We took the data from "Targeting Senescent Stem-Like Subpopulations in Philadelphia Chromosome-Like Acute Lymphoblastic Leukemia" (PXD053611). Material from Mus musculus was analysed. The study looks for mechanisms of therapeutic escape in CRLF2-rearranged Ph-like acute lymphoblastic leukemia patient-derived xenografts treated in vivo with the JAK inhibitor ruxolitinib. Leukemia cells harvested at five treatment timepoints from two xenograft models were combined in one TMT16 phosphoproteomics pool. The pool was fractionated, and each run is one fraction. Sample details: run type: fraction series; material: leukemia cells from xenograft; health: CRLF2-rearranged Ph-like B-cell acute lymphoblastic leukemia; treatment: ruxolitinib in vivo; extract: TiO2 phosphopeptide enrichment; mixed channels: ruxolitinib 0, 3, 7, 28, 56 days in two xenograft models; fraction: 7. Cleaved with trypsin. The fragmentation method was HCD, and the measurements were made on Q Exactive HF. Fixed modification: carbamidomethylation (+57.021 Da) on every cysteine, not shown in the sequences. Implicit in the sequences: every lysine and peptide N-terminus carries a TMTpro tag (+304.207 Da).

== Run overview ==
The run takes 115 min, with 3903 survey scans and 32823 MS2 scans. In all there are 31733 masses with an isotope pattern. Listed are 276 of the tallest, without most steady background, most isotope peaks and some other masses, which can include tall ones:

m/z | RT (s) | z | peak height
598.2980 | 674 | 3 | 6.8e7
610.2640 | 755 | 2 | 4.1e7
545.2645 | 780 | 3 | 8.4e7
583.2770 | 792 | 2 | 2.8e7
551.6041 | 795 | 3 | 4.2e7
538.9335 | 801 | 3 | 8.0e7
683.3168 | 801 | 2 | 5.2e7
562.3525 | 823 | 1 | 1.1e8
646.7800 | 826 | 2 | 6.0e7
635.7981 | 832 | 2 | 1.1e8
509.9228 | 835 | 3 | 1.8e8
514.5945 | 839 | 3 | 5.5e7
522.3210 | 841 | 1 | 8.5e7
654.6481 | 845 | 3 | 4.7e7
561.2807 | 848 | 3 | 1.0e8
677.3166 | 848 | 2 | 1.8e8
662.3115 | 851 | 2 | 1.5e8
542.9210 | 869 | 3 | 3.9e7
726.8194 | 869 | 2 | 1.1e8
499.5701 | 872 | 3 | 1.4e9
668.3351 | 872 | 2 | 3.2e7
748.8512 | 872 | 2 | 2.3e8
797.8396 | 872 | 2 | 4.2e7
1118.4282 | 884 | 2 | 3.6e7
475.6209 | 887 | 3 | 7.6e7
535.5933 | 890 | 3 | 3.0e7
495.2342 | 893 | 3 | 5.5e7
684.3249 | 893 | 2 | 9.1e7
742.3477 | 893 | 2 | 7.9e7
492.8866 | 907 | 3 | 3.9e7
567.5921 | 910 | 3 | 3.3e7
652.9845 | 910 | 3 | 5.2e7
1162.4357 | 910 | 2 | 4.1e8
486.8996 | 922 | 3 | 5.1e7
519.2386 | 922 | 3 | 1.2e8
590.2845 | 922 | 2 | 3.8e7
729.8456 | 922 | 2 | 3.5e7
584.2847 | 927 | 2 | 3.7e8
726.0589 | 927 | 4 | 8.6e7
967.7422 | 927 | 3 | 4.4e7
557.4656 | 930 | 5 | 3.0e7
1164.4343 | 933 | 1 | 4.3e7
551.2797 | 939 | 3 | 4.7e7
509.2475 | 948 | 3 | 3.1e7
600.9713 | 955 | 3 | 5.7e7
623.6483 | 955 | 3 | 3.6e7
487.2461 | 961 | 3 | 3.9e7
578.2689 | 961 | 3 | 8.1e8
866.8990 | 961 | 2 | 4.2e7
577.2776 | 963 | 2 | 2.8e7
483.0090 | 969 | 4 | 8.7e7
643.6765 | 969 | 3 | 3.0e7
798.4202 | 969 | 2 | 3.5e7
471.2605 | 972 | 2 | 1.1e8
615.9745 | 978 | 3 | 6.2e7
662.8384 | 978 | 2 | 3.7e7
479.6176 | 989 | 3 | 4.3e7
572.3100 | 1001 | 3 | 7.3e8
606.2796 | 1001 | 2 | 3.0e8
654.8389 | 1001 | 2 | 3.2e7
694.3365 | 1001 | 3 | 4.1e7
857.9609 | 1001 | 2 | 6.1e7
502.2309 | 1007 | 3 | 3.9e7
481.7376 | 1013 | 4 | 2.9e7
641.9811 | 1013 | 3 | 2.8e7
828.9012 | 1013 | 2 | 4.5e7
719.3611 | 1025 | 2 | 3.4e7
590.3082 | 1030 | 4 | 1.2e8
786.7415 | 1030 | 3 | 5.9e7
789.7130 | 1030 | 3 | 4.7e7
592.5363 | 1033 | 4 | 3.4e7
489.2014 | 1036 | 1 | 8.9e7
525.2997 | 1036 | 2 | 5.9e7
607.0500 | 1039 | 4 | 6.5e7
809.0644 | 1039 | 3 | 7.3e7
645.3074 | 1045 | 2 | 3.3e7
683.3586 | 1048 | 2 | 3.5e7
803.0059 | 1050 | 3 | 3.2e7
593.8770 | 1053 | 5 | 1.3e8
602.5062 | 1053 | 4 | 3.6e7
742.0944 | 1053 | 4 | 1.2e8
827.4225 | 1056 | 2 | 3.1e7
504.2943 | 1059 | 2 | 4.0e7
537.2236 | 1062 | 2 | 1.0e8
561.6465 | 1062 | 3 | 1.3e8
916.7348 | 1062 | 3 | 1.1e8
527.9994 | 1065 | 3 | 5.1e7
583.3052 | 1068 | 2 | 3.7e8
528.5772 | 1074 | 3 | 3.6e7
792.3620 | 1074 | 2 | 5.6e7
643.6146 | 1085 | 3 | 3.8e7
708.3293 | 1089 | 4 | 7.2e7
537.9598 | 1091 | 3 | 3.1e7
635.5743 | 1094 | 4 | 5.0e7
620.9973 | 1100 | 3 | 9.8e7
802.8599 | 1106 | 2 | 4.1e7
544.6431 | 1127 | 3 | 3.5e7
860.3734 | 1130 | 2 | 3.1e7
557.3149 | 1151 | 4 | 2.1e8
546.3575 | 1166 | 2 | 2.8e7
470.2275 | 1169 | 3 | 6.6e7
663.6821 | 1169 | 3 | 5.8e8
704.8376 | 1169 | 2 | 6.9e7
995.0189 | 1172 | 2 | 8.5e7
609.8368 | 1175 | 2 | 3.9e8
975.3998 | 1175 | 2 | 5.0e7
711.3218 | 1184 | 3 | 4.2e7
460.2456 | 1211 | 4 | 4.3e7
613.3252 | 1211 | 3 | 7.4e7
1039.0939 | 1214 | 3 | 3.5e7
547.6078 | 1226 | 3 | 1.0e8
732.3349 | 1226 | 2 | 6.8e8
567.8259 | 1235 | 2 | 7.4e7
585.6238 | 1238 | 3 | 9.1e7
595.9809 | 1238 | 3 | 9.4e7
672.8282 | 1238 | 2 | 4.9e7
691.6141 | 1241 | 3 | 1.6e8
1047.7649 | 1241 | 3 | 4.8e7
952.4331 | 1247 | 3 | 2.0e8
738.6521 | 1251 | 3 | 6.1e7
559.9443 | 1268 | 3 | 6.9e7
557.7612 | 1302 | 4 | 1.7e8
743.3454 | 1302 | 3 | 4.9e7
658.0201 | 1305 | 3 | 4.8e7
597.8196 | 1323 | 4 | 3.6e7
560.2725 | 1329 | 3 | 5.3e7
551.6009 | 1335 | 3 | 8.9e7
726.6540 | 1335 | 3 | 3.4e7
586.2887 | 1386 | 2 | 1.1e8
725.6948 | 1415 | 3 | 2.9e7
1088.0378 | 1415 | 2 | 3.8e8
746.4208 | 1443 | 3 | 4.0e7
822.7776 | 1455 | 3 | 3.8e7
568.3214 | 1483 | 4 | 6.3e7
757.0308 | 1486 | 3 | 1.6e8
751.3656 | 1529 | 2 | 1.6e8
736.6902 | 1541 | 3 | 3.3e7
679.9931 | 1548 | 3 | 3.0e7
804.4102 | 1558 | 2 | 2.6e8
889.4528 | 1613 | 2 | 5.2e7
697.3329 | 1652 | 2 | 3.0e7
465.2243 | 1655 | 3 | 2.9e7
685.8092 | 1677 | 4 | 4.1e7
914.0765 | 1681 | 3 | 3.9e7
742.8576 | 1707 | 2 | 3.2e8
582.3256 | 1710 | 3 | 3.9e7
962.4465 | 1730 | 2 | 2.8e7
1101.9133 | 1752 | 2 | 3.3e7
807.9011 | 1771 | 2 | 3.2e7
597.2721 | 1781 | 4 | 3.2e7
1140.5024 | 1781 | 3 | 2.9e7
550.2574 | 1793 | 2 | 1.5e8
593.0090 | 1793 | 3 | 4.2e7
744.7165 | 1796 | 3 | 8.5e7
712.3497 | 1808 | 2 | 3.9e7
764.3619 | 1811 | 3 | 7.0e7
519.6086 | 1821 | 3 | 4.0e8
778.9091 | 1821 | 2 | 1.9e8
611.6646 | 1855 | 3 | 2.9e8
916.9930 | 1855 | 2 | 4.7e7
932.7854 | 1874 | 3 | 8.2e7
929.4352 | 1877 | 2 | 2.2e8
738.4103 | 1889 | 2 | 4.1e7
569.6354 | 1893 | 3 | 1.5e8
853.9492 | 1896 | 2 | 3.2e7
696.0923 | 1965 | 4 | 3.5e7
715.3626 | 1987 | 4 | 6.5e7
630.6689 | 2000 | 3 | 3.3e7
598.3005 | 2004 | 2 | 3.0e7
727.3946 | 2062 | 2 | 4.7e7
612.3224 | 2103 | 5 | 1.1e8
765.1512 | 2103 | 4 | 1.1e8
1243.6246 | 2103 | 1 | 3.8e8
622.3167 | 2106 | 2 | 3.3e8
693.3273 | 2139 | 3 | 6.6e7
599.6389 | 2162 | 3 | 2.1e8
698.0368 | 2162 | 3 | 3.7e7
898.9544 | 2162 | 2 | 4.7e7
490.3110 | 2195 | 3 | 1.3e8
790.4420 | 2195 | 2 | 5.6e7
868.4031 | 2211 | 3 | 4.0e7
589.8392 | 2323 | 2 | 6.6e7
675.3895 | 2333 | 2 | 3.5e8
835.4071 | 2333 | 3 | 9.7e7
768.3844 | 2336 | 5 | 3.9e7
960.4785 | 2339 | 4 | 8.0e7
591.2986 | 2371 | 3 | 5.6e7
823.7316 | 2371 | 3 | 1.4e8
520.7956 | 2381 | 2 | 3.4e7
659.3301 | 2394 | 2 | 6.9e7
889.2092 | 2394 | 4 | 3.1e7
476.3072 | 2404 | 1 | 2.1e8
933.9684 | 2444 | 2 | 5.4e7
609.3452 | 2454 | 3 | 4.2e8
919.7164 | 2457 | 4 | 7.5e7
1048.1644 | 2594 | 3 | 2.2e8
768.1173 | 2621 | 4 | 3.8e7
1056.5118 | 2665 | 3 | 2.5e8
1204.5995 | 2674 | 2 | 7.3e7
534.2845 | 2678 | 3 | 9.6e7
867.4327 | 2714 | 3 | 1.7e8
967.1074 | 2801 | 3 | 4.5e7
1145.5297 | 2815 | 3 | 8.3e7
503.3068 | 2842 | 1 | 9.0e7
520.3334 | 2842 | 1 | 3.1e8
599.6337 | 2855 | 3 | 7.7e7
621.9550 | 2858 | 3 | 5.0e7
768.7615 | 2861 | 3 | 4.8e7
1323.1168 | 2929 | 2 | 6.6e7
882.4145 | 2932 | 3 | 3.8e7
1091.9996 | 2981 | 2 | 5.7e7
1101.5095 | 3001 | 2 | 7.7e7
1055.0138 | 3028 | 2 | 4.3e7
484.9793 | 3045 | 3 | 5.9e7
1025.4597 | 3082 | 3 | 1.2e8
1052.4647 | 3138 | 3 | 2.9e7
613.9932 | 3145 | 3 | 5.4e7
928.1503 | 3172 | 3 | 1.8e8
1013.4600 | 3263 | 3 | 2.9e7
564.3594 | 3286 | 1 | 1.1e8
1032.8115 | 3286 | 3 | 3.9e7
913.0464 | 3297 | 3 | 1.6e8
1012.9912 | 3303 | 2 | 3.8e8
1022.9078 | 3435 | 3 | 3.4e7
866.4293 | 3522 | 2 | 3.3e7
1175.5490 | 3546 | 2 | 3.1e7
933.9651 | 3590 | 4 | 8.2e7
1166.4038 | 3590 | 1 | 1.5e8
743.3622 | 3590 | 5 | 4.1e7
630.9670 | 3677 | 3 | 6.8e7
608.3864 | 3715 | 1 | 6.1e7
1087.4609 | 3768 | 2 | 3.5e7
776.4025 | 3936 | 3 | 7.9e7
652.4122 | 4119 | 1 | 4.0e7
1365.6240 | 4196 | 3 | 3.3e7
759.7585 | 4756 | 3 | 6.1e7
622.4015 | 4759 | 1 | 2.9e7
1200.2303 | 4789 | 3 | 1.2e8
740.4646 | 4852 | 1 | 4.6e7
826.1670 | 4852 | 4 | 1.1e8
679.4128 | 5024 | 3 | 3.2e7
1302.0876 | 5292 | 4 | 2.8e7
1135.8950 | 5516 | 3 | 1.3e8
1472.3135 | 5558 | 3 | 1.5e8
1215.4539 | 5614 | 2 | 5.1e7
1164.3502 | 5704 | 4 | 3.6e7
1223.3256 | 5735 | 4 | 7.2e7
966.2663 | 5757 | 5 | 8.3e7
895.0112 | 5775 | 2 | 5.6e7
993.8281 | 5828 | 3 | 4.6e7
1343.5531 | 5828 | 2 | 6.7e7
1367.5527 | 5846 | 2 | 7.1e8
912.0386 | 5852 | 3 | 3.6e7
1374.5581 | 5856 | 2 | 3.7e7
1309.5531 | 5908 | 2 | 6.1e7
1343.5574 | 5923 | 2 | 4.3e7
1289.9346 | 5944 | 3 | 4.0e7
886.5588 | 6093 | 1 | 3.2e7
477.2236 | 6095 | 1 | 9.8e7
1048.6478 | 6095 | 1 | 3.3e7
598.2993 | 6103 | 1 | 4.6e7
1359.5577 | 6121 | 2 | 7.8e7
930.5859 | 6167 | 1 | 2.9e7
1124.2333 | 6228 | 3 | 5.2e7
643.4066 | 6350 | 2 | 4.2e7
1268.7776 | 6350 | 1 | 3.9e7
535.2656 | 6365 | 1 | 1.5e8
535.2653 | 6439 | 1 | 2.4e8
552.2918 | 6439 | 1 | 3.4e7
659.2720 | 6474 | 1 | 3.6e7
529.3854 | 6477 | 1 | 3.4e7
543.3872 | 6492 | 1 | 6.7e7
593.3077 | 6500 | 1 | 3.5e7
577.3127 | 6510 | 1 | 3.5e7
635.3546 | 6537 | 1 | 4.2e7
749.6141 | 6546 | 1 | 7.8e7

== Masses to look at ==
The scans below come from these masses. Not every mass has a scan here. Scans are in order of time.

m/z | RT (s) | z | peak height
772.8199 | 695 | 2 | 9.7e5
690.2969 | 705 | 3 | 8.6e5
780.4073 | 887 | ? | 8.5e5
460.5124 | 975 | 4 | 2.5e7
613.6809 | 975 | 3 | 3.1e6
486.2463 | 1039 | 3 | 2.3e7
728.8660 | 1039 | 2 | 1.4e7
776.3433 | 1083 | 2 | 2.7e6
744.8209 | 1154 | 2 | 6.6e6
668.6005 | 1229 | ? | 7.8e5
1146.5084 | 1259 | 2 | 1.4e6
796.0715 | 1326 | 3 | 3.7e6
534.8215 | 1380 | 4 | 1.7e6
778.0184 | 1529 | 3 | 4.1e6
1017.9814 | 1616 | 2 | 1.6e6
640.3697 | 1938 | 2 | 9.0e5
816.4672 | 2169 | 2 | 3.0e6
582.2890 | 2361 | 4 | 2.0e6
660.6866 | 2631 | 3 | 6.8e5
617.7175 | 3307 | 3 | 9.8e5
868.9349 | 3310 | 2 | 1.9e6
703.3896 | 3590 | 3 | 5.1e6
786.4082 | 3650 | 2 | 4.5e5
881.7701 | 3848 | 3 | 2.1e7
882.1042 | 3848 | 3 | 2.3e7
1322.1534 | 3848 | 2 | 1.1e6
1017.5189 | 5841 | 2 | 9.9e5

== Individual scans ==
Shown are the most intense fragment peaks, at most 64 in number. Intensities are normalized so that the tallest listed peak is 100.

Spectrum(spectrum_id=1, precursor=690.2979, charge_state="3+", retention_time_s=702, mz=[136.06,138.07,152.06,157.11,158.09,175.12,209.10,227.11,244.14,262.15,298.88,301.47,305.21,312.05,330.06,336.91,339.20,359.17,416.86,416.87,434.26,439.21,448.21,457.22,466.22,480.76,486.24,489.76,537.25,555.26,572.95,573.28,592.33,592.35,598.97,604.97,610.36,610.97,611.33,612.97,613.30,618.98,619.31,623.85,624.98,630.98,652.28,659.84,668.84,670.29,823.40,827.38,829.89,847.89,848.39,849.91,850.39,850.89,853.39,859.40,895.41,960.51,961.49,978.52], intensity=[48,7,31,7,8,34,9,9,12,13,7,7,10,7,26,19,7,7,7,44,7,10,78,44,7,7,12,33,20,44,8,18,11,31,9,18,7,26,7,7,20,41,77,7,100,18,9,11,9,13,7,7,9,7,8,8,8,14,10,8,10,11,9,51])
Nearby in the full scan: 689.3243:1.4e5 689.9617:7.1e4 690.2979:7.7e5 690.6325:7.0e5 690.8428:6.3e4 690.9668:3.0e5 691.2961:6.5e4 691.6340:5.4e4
Fragment annotation:
mz,ion
175.12,y1 +R
262.15,y2 +S
486.24,y4 +SH
339.20,b3++ +SRE
978.52,b6 +SVD
489.76,b6++
157.11,y1-H2O
158.09,y1-NH3
244.14,y2-H2O
555.26,y5-H3PO4
670.29,y6-H3PO4
960.51,b6-H2O
961.49,b6-NH3
480.76,b6-H2O++
659.84,b9-H3PO4++
305.21,cleaved tag
Assignment: SRESVDS(ph)RDS(ph)SHSR (0.65); or S(ph)RESVDSRDS(ph)SHSR (0.10); or SRES(ph)VDSRDS(ph)SHSR (0.05)
The site of the modification is ambiguous.

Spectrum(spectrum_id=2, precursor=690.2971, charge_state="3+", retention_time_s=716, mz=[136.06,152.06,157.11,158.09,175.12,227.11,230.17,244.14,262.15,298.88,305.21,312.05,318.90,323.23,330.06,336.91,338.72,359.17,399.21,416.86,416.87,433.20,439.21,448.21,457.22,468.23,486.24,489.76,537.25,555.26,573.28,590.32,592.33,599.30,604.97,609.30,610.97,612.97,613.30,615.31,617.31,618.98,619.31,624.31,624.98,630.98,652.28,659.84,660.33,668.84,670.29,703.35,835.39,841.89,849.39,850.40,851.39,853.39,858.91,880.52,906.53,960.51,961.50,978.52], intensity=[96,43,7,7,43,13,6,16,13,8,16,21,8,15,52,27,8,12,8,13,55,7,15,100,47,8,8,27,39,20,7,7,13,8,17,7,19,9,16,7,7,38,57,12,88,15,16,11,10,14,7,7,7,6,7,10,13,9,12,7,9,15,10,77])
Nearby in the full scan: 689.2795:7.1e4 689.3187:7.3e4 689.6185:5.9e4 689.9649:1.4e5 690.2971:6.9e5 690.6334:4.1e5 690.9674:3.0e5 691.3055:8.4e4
Fragment annotation:
mz,ion
175.12,y1 +R
262.15,y2 +S
399.21,y3 +H
486.24,y4 +S
978.52,b6
489.76,b6++
157.11,y1-H2O
158.09,y1-NH3
244.14,y2-H2O
468.23,y4-H2O
555.26,y5-H3PO4
670.29,y6-H3PO4
960.51,b6-H2O
961.50,b6-NH3
659.84,b9-H3PO4++
305.21,cleaved tag
Assignment: SRESVDS(ph)RDS(ph)SHSR (0.40); or SRESVDS(ph)RDSS(ph)HSR (0.20); or S(ph)RESVDSRDS(ph)SHSR (0.15); or S(ph)RESVDSRDSS(ph)HSR (0.05)
The site of the modification is ambiguous.

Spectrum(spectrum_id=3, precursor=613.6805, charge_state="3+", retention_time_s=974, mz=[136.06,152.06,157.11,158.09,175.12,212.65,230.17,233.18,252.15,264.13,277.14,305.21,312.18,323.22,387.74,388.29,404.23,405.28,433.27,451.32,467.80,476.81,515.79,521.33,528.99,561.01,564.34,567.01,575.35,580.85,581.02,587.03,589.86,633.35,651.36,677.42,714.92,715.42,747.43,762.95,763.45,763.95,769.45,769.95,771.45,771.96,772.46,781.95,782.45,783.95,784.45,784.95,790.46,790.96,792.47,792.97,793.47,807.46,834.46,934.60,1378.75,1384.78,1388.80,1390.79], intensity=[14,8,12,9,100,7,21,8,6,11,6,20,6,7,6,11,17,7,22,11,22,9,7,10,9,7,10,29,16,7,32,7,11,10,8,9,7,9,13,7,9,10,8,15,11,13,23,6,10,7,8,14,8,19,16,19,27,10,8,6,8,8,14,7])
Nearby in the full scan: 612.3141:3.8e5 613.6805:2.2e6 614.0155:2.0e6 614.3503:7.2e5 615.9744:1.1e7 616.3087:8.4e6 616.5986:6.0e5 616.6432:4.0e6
Fragment annotation:
mz,ion
175.12,y1 +R
807.46,y6
404.23,y6++
433.27,b1 +Q
157.11,y1-H2O
158.09,y1-NH3
564.34,y4-NH3
934.60,b3-H3PO4
467.80,b3-H3PO4++
580.85,b5-H3PO4++
405.28,a1
581.02,parent-H3PO4+++
633.35,int(PEIHR)
305.21,cleaved tag
Assignment: QKS(ph)PEIHRR (0.98)

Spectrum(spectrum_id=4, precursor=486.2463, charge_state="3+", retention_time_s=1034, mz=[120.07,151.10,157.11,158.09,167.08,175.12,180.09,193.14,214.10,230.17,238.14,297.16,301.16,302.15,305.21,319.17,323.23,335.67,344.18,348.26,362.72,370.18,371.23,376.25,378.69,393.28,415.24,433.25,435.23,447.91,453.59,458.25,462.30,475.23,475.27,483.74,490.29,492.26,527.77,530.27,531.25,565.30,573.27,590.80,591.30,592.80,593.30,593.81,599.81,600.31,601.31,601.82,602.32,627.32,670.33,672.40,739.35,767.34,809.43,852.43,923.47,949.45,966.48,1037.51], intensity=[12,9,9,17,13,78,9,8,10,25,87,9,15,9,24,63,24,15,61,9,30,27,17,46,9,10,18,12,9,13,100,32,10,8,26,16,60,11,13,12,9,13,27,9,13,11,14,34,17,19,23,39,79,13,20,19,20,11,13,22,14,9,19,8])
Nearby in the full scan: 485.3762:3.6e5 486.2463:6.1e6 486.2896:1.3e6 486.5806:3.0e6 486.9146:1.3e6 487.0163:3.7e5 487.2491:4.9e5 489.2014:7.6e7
Fragment annotation:
mz,ion
175.12,y1 +R
319.17,y3 +GS
475.27,y4 +R
238.14,y4++
344.18,y6++ +PD
376.25,b1 +A
490.29,b2 +N
157.11,y1-H2O
158.09,y1-NH3
301.16,y3-H2O
302.15,y3-NH3
458.25,y4-NH3
573.27,y5-NH3
670.33,y6-NH3
335.67,y6-NH3++
378.69,y7-H3PO4++
435.23,y8-H3PO4++
492.26,y9-H3PO4++
672.40,b4-H3PO4
348.26,a1
462.30,a2
453.59,parent-H3PO4+++
305.21,cleaved tag
Assignment: ANLS(ph)PDRGSR (0.99)

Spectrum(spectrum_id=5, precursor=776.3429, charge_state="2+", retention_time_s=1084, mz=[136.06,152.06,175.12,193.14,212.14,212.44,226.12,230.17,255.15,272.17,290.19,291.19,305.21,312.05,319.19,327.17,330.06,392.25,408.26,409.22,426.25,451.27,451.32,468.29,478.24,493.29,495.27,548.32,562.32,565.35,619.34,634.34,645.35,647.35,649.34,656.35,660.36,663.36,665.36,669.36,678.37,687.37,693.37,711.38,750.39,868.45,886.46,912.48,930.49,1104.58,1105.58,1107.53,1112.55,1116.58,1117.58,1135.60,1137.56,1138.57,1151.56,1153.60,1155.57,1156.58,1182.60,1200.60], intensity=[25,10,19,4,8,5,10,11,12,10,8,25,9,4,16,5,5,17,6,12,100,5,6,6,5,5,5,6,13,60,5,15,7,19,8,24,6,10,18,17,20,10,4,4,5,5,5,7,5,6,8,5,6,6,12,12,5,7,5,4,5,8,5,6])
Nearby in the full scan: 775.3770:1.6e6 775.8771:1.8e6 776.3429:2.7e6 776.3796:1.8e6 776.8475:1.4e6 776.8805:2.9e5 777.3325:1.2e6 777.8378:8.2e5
Fragment annotation:
mz,ion
175.12,y1 +R
272.17,y2 +P
426.25,y4 +PG
392.25,b1 +S
493.29,b2 +T
255.15,y2-NH3
409.22,y4-NH3
495.27,y5-H3PO4
693.37,y7-H3PO4
562.32,b3-H2O
663.36,b4-H3PO4
305.21,cleaved tag
Assignment: STST(ph)PTS(ph)PGPR (0.50); or STS(ph)TPTS(ph)PGPR (0.45)
The site of the modification is ambiguous.

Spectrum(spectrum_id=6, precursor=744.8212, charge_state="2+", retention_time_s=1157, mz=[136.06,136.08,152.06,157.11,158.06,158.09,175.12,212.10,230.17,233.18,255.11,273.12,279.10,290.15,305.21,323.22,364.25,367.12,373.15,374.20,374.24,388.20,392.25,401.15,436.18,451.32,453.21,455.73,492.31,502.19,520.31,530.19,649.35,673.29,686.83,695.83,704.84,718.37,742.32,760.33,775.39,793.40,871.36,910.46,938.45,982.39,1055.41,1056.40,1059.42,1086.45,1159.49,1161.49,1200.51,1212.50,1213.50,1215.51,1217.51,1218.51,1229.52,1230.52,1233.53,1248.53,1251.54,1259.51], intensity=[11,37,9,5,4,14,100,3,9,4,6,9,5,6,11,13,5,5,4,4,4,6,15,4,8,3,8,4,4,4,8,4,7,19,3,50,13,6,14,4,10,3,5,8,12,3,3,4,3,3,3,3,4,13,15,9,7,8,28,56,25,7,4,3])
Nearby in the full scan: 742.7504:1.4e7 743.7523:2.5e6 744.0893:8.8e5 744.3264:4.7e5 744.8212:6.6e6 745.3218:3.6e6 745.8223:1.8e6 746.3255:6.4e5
Fragment annotation:
mz,ion
175.12,y1 +R
290.15,y2 +D
453.21,y3 +Y
673.29,y5 +GY
392.25,b1 +S
520.31,b2 +Q
649.35,b3 +E
157.11,y1-H2O
158.09,y1-NH3
273.12,y2-NH3
436.18,y3-NH3
742.32,y6-H3PO4
871.36,y7-H3PO4
718.37,b4-H3PO4
775.39,b5-H3PO4
938.45,b6-H3PO4
364.25,a1
492.31,a2
695.83,parent-H3PO4++
279.10,int(YD)
136.08,Y immonium
305.21,cleaved tag
Assignment: SQES(ph)GYYDR (0.99)

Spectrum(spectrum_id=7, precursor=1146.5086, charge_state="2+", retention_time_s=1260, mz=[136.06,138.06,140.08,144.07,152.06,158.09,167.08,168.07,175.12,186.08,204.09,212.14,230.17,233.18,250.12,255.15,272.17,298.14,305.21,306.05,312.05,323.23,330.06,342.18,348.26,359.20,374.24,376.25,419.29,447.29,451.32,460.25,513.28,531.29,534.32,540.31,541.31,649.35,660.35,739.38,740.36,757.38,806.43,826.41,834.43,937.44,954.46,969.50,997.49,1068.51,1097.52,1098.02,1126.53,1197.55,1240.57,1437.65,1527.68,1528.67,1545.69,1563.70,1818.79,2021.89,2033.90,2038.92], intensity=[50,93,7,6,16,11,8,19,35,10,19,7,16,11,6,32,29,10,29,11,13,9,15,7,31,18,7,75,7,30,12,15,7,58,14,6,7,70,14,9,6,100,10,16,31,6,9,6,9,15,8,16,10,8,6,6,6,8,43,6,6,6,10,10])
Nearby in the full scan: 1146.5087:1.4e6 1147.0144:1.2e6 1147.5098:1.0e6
Fragment annotation:
mz,ion
175.12,y1 +R
272.17,y2 +P
359.20,y3 +S
460.25,y4 +T
531.29,y5 +A
757.38,y7 +PE
376.25,b1 +A
447.29,b2 +A
534.32,b3 +S
649.35,b4 +D
834.43,b6 +GQ
997.49,b7 +Y
1126.53,b8 +E
1240.57,b9 +N
158.09,y1-NH3
255.15,y2-NH3
342.18,y3-NH3
513.28,y5-H2O
739.38,y7-H2O
740.36,y7-NH3
826.41,y8-H3PO4
954.46,y9-H3PO4
1068.51,y10-H3PO4
1197.55,y11-H3PO4
1545.69,y14-H3PO4
1818.79,y17-H3PO4
1437.65,b11-H3PO4
348.26,a1
419.29,a2
806.43,a6
969.50,a7
1097.52,parent-H3PO4++
298.14,int(PEA)
305.21,cleaved tag
1098.02,parent-H3PO4++ 13C
Assignment: AASDGQYENQS(ph)PEATSPR (0.99)

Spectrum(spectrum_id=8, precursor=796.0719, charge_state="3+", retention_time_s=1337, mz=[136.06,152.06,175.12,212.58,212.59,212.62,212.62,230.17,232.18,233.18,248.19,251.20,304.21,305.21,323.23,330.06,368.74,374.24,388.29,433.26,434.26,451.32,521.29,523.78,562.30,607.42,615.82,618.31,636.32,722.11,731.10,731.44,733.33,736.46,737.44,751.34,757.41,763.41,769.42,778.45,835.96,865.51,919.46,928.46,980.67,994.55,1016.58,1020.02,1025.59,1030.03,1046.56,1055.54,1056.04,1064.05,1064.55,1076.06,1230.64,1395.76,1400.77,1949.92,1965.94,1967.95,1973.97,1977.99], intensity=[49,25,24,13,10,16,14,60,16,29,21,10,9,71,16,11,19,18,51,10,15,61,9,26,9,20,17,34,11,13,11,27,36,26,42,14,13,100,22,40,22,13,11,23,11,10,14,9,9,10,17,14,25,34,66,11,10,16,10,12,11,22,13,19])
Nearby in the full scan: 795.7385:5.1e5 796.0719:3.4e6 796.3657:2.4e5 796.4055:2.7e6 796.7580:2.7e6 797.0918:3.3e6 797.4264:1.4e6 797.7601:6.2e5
Fragment annotation:
mz,ion
451.32,y1 +K
607.42,y2 +R
304.21,y2++
736.46,y3 +E
368.74,y3++
865.51,y4 +E
433.26,y4++
994.55,y5 +E
562.30,y6++ +E
778.45,y7++ +K
835.96,y8++ +D
618.31,b3-H3PO4
733.33,b4-H3PO4
919.46,b10-H3PO4++
763.41,parent-H3PO4+++
305.21,cleaved tag
Assignment: S(ph)EDDKEEEERK (0.99)

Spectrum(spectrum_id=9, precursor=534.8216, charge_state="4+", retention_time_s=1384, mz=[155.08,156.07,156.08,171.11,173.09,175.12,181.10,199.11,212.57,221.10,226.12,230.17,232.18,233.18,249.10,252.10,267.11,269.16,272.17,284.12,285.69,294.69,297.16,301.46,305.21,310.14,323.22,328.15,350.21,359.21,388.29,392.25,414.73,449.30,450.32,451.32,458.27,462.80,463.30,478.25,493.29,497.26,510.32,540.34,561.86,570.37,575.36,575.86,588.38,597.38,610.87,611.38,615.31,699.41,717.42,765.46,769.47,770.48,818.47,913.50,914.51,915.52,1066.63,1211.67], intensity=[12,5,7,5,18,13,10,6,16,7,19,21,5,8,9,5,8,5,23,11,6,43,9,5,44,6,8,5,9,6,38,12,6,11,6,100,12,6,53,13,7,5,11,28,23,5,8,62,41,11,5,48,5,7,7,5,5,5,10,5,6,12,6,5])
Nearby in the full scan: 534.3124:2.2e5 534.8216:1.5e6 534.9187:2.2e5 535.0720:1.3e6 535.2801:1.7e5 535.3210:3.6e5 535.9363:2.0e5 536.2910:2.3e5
Fragment annotation:
mz,ion
451.32,y1 +K
588.38,y2 +H
294.69,y2++
717.42,y3 +E
359.21,y3++
818.47,y4 +T
915.52,y5 +P
458.27,y5++
1211.67,y9
392.25,b1 +S
493.29,b2 +T
463.30,b3++ +K
540.34,b5++ +PG
575.86,b6++ +A
611.38,b7++ +A
570.37,y2-H2O
699.41,y3-H2O
350.21,y3-H2O++
155.08,int(PG)
171.11,int(PT-CO)
181.10,int(PT-H2O)
199.11,int(PT)
226.12,int(PGA)
249.10,int(EH-H2O)
267.11,int(EH)
297.16,int(PGAA)
310.14,int(PTE-H2O)
328.15,int(PTE)
305.21,cleaved tag
Assignment: STKPGAAPTEHK (0.99)

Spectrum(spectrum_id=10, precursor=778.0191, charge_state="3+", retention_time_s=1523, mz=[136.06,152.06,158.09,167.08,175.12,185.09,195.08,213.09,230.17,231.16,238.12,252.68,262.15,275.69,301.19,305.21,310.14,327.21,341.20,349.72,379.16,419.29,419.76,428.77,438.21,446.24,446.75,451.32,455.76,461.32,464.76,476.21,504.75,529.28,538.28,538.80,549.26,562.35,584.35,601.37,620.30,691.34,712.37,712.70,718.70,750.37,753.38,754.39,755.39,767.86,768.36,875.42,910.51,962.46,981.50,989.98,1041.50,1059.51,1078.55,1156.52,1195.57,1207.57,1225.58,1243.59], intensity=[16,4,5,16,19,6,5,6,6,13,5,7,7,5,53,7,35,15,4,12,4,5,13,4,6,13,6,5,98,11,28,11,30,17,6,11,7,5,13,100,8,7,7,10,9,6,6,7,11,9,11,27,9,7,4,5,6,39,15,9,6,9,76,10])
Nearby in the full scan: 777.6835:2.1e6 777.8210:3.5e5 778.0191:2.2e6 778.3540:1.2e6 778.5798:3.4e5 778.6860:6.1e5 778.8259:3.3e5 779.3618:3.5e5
Fragment annotation: no ion series assigned
Assignment: none found

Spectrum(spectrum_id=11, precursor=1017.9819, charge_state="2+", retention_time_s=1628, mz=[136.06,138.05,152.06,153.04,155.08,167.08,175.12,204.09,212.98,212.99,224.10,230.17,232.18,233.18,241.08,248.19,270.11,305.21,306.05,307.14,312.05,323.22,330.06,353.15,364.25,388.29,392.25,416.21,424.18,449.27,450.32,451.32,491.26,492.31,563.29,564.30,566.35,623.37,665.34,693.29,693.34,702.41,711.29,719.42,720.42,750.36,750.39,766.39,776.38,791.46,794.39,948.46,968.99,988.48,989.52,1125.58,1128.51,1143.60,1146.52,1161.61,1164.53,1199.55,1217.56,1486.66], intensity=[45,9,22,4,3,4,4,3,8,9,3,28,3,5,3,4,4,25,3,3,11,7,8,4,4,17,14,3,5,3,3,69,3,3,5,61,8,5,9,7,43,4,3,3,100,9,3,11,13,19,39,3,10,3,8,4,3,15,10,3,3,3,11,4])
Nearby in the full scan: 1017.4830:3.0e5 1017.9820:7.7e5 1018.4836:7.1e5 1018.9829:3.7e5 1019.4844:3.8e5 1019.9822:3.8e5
Fragment annotation:
mz,ion
451.32,y1 +K
566.35,y2 +D
623.37,y3 +G
720.42,y4 +P
791.46,y5 +A
392.25,b1 +S
449.27,b2 +G
564.30,b3 +D
693.34,b4 +E
794.39,b5 +T
948.46,b7 +PG
702.41,y4-H2O
989.52,y7-H3PO4
1143.60,y9-H3PO4
776.38,b5-H2O
1146.52,b9-H3PO4
1217.56,b10-H3PO4
1486.66,b13-H3PO4
364.25,a1
665.34,a4
766.39,a5
968.99,parent-H3PO4++
155.08,int(PG)
270.11,int(PGD)
305.21,cleaved tag
Assignment: SGDETPGS(ph)EAPGDK (0.99)

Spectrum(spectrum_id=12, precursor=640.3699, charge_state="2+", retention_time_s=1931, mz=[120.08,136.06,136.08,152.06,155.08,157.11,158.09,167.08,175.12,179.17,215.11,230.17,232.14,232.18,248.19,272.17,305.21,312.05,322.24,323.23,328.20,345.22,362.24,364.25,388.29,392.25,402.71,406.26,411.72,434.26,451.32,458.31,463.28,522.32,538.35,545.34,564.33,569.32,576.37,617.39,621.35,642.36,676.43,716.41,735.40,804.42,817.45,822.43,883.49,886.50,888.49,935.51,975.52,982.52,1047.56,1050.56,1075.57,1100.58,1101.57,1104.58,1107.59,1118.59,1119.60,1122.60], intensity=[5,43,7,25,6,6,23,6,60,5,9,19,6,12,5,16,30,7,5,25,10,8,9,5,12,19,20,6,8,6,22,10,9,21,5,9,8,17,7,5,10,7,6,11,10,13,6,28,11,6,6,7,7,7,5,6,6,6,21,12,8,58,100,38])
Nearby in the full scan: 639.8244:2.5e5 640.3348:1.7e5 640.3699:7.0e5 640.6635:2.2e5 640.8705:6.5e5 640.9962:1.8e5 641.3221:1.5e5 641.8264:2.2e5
Fragment annotation:
mz,ion
175.12,y1 +R
232.14,y2 +G
345.22,y3 +L
458.31,y4 +I
545.34,y5 +S
716.41,y7 +GN
817.45,y8 +T
888.49,y9 +A
392.25,b1 +S
463.28,b2 +A
564.33,b3 +T
621.35,b4 +G
735.40,b5 +N
822.43,b6 +S
935.51,b7 +I
157.11,y1-H2O
158.09,y1-NH3
215.11,y2-NH3
328.20,y3-NH3
642.36,y6-NH3
804.42,b6-H2O
364.25,a1
305.21,cleaved tag
Assignment: SATGNSILGR (0.99)

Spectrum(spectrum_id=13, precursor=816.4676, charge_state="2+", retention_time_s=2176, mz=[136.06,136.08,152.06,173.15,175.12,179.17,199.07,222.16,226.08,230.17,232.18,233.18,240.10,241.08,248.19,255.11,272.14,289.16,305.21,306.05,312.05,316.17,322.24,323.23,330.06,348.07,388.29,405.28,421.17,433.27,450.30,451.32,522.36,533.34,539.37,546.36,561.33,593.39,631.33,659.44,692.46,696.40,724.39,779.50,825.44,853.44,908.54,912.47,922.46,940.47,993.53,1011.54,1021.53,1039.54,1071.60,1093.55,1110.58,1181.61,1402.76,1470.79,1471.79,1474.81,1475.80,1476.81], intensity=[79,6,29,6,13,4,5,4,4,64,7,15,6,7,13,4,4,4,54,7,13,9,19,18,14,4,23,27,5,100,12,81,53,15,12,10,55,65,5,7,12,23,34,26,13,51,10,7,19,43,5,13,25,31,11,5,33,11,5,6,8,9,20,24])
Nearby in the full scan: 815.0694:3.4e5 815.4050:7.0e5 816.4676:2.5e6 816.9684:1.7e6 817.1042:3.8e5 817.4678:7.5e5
Fragment annotation:
mz,ion
451.32,y1 +K
522.36,y2 +A
593.39,y3 +A
692.46,y4 +V
779.50,y5 +S
908.54,y6 +E
1071.60,y7 +Y
433.27,b1 +Q
561.33,b2 +Q
724.39,b3 +Y
853.44,b4 +E
940.47,b5 +S
1039.54,b6 +V
1110.58,b7 +A
1181.61,b8 +A
922.46,b5-H2O
1021.53,b6-H2O
1093.55,b7-NH3
405.28,a1
533.34,a2
696.40,a3
825.44,a4
912.47,a5
1011.54,a6
421.17,int(QYE)
136.08,Y immonium
305.21,cleaved tag
Assignment: QQYESVAAK (0.99)

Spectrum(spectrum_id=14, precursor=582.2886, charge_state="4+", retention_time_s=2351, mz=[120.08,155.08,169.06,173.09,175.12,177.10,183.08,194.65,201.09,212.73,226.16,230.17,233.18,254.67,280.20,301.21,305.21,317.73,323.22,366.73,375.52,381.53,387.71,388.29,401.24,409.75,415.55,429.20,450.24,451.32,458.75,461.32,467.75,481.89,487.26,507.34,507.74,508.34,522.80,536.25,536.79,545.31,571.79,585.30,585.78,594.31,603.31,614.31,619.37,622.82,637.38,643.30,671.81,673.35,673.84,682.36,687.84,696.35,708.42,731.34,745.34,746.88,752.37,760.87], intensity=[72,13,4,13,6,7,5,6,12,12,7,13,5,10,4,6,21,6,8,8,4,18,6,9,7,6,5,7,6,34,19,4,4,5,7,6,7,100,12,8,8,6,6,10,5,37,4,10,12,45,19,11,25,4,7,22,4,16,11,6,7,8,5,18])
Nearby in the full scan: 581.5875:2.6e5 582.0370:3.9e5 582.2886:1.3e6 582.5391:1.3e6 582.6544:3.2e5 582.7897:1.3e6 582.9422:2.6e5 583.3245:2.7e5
Fragment annotation:
mz,ion
451.32,y1 +K
226.16,y1++
508.34,y2 +G
254.67,y2++
637.38,y3 +E
708.42,y4 +A
461.32,b1 +R
366.73,b3++ +RD
507.74,b5++ +S(ph)D
536.25,b6++ +G
585.78,b7++ +V
643.30,b8++ +D
429.20,b8+++
671.81,b9++ +G
745.34,b10++ +F
619.37,y3-H2O
401.24,b4-H3PO4++
458.75,b5-H3PO4++
487.26,b6-H3PO4++
536.79,b7-H3PO4++
594.31,b8-H3PO4++
622.82,b9-H3PO4++
696.35,b10-H3PO4++
760.87,b11-H3PO4++
173.09,int(EA-CO)
183.08,int(EA-H2O)
201.09,int(EA)
120.08,F immonium
305.21,cleaved tag
Assignment: RRDS(ph)DGVDGFEAEGK (0.99)

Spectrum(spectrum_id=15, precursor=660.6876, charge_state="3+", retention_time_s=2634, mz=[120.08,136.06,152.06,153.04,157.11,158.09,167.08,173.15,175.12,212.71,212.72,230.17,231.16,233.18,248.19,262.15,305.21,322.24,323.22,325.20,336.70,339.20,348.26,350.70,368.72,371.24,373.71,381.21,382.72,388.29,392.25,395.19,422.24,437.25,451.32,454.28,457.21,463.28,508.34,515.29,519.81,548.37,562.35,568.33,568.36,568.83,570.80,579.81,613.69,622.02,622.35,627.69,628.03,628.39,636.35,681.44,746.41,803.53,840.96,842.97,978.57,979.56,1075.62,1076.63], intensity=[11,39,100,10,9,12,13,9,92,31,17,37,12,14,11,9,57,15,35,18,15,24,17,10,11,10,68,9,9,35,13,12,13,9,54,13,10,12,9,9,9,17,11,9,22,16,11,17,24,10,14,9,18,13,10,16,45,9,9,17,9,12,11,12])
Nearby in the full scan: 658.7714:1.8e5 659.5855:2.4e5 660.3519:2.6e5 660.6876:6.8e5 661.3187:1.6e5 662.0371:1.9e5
Fragment annotation:
mz,ion
175.12,y1 +R
628.39,y5
371.24,y6++ +L
519.81,y9++ +PAE
568.33,y10++ +P
231.16,b1++ +R
339.20,b3++ +SE
157.11,y1-H2O
158.09,y1-NH3
746.41,b4-H3PO4
373.71,b4-H3PO4++
422.24,b5-H3PO4++
570.80,b8-H3PO4++
627.69,parent-H3PO4+++
395.19,int(PPAE)
454.28,int(PSLR)
305.21,cleaved tag
568.83,y10++ 13C
628.03,parent-H3PO4+++ 13C
Assignment: RSES(ph)PPAELPSLRR picked at isotope +1 (0.75)

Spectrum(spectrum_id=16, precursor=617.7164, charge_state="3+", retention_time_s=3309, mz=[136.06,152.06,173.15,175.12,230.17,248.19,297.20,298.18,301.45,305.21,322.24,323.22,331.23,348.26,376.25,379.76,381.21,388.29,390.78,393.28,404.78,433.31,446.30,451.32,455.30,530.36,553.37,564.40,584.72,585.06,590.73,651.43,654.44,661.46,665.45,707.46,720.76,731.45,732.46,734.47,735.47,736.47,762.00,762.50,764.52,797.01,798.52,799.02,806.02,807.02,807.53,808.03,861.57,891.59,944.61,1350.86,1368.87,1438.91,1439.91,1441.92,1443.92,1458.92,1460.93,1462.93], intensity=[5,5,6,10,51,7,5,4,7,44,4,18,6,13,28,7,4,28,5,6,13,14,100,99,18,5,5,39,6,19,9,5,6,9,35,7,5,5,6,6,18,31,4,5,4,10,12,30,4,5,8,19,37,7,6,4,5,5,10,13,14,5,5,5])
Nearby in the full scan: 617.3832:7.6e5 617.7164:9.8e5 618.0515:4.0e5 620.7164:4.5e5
Fragment annotation:
mz,ion
451.32,y1 +K
564.40,y2 +L
665.45,y3 +T
764.52,y4 +V
861.57,y5 +P
376.25,b1 +A
404.78,b2++ +K
433.31,y1-H2O
944.61,y6-H3PO4
891.59,b3-H3PO4
446.30,b3-H3PO4++
651.43,b7-H3PO4++
348.26,a1
584.72,parent-H3PO4+++
298.18,int(PVT)
305.21,cleaved tag
585.06,parent-H3PO4+++ 13C
Assignment: AKT(ph)PVTLK picked at isotope +1 (0.85)

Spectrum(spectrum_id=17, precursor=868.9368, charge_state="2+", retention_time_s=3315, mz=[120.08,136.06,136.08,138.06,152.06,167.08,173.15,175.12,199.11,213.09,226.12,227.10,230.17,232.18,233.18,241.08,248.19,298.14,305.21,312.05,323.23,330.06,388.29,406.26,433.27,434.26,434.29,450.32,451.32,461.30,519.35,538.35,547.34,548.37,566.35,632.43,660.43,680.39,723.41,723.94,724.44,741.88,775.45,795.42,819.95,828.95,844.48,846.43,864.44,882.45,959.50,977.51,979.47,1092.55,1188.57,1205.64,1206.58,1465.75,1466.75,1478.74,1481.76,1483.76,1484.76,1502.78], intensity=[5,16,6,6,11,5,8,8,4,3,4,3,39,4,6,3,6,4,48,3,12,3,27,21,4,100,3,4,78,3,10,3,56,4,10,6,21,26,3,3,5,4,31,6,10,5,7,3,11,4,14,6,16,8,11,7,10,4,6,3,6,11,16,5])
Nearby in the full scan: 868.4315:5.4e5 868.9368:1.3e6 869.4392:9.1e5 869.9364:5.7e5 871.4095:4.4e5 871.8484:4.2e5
Fragment annotation:
mz,ion
451.32,y1 +K
566.35,y2 +D
680.39,y3 +N
795.42,y4 +D
434.26,b1 +E
547.34,b2 +L
660.43,b3 +L
775.45,b4 +D
434.29,y1-NH3
864.44,y5-H3PO4
979.47,y6-H3PO4
1092.55,y7-H3PO4
1205.64,y8-H3PO4
844.48,b5-H3PO4
959.50,b6-H3PO4
1188.57,b8-H3PO4
406.26,a1
519.35,a2
632.43,a3
819.95,parent-H3PO4++
305.21,cleaved tag
Assignment: ELLDS(ph)DNDK (0.99)

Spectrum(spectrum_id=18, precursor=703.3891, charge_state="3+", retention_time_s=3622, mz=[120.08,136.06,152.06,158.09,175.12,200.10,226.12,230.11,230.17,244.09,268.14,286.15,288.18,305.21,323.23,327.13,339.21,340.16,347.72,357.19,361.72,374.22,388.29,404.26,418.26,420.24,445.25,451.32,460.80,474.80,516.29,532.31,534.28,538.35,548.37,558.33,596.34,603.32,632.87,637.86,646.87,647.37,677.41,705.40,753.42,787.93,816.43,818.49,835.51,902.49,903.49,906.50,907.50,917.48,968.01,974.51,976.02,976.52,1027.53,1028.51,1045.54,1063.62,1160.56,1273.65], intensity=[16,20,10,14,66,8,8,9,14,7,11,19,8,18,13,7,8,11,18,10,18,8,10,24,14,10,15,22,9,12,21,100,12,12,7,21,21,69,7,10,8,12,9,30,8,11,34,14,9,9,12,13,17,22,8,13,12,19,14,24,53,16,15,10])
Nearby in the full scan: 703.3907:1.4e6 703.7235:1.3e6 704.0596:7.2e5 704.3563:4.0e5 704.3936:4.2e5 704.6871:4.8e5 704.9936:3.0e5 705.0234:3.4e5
Fragment annotation:
mz,ion
175.12,y1 +R
374.22,y3 +AQ
445.25,y4 +A
516.29,y5 +A
603.32,y6 +S
816.43,y8 +NV
917.48,y9 +T
1045.54,y10 +Q
1160.56,y11 +D
1273.65,y12 +L
288.18,b2++ +RN
361.72,b3++ +F
835.51,b4 +I
418.26,b4++
474.80,b5++ +L
1063.62,b6 +D
532.31,b6++
596.34,b7++ +Q
646.87,b8++ +T
753.42,b10++ +NV
903.49,b14++
158.09,y1-NH3
286.15,y2-NH3
357.19,y3-NH3
1027.53,y10-H2O
1028.51,y10-NH3
558.33,b2-NH3
705.40,b3-NH3
818.49,b4-NH3
637.86,b8-H2O++
787.93,b11-H2O++
200.10,int(AQ)
230.11,int(QT)
244.09,int(DQ)
120.08,F immonium
305.21,cleaved tag
647.37,b8++ 13C
Assignment: RNFILDQTNVSAAAQR (0.99)

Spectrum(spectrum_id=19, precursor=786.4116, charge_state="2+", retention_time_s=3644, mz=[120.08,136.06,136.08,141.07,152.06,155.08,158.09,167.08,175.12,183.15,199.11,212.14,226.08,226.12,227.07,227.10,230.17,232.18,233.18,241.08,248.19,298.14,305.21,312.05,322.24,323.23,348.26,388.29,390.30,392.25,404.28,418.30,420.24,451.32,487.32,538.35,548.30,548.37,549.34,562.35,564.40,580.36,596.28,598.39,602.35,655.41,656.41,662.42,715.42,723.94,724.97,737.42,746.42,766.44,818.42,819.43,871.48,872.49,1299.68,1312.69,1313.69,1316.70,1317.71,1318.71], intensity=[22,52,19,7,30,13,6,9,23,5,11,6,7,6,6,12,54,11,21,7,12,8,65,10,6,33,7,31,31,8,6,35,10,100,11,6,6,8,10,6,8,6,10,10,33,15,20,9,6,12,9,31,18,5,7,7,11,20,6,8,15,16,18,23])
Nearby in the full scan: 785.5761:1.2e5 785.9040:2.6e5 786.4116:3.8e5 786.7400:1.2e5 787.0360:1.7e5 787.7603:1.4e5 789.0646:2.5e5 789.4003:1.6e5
Fragment annotation:
mz,ion
451.32,y1 +K
598.39,y2 +F
655.41,y3 +G
871.48,y5 +SE
418.30,b1 +I
766.44,y4-H2O
487.32,b2-H3PO4
602.35,b3-H3PO4
818.42,b5-H3PO4
390.30,a1
120.08,F immonium
305.21,cleaved tag
656.41,y3 13C
819.43,b5-H3PO4 13C
872.49,y5 13C
Assignment: IS(ph)DSEGFK picked at isotope +1 (0.50)

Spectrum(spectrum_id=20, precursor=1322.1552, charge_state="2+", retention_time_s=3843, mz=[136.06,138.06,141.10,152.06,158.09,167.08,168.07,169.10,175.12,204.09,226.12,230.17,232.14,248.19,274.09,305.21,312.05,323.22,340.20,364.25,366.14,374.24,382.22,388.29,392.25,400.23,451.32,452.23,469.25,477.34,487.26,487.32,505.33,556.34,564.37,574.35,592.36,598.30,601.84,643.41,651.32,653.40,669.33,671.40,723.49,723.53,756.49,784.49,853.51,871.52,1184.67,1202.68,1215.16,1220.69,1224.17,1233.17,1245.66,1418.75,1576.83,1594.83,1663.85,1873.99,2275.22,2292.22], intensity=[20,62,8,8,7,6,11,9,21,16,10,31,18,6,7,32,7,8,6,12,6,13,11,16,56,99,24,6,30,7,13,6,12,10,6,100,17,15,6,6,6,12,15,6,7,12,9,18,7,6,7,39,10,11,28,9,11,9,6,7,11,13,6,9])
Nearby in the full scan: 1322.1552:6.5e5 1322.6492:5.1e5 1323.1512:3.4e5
Fragment annotation:
mz,ion
175.12,y1 +R
232.14,y2 +G
400.23,y4 +PA
392.25,b1 +S
505.33,b2 +L
158.09,y1-NH3
382.22,y4-H2O
469.25,y5-H3PO4
598.30,y6-H3PO4
669.33,y7-H3PO4
1202.68,y9-H3PO4
601.84,y9-H3PO4++
1418.75,y11-H3PO4
1576.83,y13-H3PO4
1663.85,y14-H3PO4
1873.99,y16-H3PO4
487.32,b2-H2O
574.35,b3-H3PO4
671.40,b4-H3PO4
784.49,b5-H3PO4
871.52,b6-H3PO4
1245.66,b10-H3PO4
364.25,a1
477.34,a2
141.10,int(PA-CO)
169.10,int(PA)
226.12,int(PAG)
305.21,cleaved tag
Assignment: SLS(ph)PLSGTTDTKAES(ph)PAGR (0.98)

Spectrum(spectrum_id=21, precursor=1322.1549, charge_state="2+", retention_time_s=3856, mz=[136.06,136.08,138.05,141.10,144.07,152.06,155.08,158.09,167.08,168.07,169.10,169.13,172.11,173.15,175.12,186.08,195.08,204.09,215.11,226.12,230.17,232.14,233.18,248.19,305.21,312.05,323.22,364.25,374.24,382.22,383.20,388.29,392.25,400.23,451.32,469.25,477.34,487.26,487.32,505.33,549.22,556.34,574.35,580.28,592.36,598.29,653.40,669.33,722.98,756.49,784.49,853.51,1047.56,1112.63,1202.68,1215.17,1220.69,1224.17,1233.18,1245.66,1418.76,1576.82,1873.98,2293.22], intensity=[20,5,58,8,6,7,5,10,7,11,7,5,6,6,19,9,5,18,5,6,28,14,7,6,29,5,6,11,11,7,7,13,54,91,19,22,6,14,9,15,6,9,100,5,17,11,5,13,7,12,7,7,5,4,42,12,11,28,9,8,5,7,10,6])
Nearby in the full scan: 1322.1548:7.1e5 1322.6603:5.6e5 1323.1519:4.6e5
The same precursor as scan 20 and at about the same time. Recurring here: scan 20's b1, b2, y1, y2 and y4.
Fragment annotation:
mz,ion
175.12,y1 +R
232.14,y2 +G
400.23,y4 +PA
392.25,b1 +S
505.33,b2 +L
158.09,y1-NH3
215.11,y2-NH3
382.22,y4-H2O
383.20,y4-NH3
469.25,y5-H3PO4
549.22,y5-H2O
598.29,y6-H3PO4
669.33,y7-H3PO4
1202.68,y9-H3PO4
1418.76,y11-H3PO4
1576.82,y13-H3PO4
1873.98,y16-H3PO4
487.32,b2-H2O
574.35,b3-H3PO4
784.49,b5-H3PO4
1245.66,b10-H3PO4
364.25,a1
477.34,a2
141.10,int(PA-CO)
169.10,int(PA)
226.12,int(PAG)
305.21,cleaved tag
Assignment: SLS(ph)PLSGTTDTKAES(ph)PAGR (0.90); or SLSPLS(ph)GTTDTKAES(ph)PAGR (0.10)
The site of the modification is ambiguous.

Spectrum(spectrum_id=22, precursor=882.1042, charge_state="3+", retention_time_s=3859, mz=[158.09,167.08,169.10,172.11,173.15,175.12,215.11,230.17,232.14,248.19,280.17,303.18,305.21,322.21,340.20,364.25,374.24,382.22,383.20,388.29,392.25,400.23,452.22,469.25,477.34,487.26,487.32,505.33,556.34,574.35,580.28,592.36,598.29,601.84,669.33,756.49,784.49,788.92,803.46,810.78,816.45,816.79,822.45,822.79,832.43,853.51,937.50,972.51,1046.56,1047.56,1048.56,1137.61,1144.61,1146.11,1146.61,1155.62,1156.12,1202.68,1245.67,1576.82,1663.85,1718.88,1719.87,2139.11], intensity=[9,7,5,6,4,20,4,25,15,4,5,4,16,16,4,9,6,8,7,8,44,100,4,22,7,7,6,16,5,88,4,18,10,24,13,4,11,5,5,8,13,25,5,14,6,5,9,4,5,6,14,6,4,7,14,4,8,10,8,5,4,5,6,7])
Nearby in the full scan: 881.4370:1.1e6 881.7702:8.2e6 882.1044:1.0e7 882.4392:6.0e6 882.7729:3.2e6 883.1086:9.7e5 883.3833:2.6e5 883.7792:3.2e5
Fragment annotation:
mz,ion
175.12,y1 +R
232.14,y2 +G
303.18,y3 +A
400.23,y4 +P
392.25,b1 +S
505.33,b2 +L
158.09,y1-NH3
215.11,y2-NH3
382.22,y4-H2O
383.20,y4-NH3
469.25,y5-H3PO4
598.29,y6-H3PO4
669.33,y7-H3PO4
1202.68,y9-H3PO4
601.84,y9-H3PO4++
1576.82,y13-H3PO4
788.92,y13-H3PO4++
1663.85,y14-H3PO4
832.43,y14-H3PO4++
937.50,y16-H3PO4++
487.32,b2-H2O
574.35,b3-H3PO4
784.49,b5-H3PO4
1245.67,b10-H3PO4
364.25,a1
477.34,a2
169.10,int(PA)
305.21,cleaved tag
Assignment: SLS(ph)PLSGTTDTKAES(ph)PAGR picked at isotope +1 (0.98)

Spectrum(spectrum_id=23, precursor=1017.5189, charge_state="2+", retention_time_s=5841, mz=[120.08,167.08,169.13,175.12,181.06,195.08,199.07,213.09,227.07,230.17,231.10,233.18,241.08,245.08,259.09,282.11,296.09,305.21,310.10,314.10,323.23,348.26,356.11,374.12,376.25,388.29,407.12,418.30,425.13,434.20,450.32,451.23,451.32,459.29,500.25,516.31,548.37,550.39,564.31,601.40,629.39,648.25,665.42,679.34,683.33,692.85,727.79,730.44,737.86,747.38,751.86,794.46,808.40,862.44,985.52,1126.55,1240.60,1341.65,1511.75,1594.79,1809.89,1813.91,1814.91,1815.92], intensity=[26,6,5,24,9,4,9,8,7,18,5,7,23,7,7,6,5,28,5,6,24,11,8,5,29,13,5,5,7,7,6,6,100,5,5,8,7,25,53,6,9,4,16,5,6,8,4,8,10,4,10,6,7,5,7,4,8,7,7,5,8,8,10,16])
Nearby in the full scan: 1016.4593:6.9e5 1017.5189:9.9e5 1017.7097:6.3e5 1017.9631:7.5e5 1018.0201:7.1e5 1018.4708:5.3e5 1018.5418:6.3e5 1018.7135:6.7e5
Fragment annotation:
mz,ion
175.12,y1 +R
451.23,y3 +FE
564.31,y4 +I
679.34,y5 +D
1126.55,y9
1240.60,y10 +N
376.25,b1 +A
434.20,y3-NH3
1594.79,y14-CH4SO
459.29,b2-H2O
516.31,b3-H2O
629.39,b4-H2O
730.44,b5-CH4SO
348.26,a1
985.52,parent-CH4SO++
120.08,F immonium
305.21,cleaved tag
Assignment: ATGIM(ox)NSFVNDIFER (0.99)

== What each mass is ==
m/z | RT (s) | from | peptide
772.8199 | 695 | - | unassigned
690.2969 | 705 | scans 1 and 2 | SRESVDS(ph)RDS(ph)SHSR (site uncertain)
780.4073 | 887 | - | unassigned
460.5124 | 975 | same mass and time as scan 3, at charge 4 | QKS(ph)PEIHRR
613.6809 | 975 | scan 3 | QKS(ph)PEIHRR
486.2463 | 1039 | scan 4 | ANLS(ph)PDRGSR
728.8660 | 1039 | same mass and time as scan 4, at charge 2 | ANLS(ph)PDRGSR
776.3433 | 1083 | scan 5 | STST(ph)PTS(ph)PGPR (site uncertain)
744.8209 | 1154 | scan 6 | SQES(ph)GYYDR
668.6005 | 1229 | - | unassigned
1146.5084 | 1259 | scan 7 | AASDGQYENQS(ph)PEATSPR
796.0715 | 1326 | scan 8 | S(ph)EDDKEEEERK
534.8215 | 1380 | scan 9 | STKPGAAPTEHK
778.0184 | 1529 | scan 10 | unassigned
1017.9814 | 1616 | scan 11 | SGDETPGS(ph)EAPGDK
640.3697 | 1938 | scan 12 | SATGNSILGR
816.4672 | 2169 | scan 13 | QQYESVAAK
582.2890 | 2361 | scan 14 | RRDS(ph)DGVDGFEAEGK
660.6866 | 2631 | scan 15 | RSES(ph)PPAELPSLRR picked at isotope +1 (uncertain)
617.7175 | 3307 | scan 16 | AKT(ph)PVTLK picked at isotope +1
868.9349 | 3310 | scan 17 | ELLDS(ph)DNDK
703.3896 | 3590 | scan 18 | RNFILDQTNVSAAAQR
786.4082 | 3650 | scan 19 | IS(ph)DSEGFK picked at isotope +1 (uncertain)
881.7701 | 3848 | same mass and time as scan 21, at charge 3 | SLS(ph)PLSGTTDTKAES(ph)PAGR (site uncertain)
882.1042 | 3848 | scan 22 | SLS(ph)PLSGTTDTKAES(ph)PAGR picked at isotope +1
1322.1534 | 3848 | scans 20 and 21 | SLS(ph)PLSGTTDTKAES(ph)PAGR
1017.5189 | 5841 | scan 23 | ATGIM(ox)NSFVNDIFER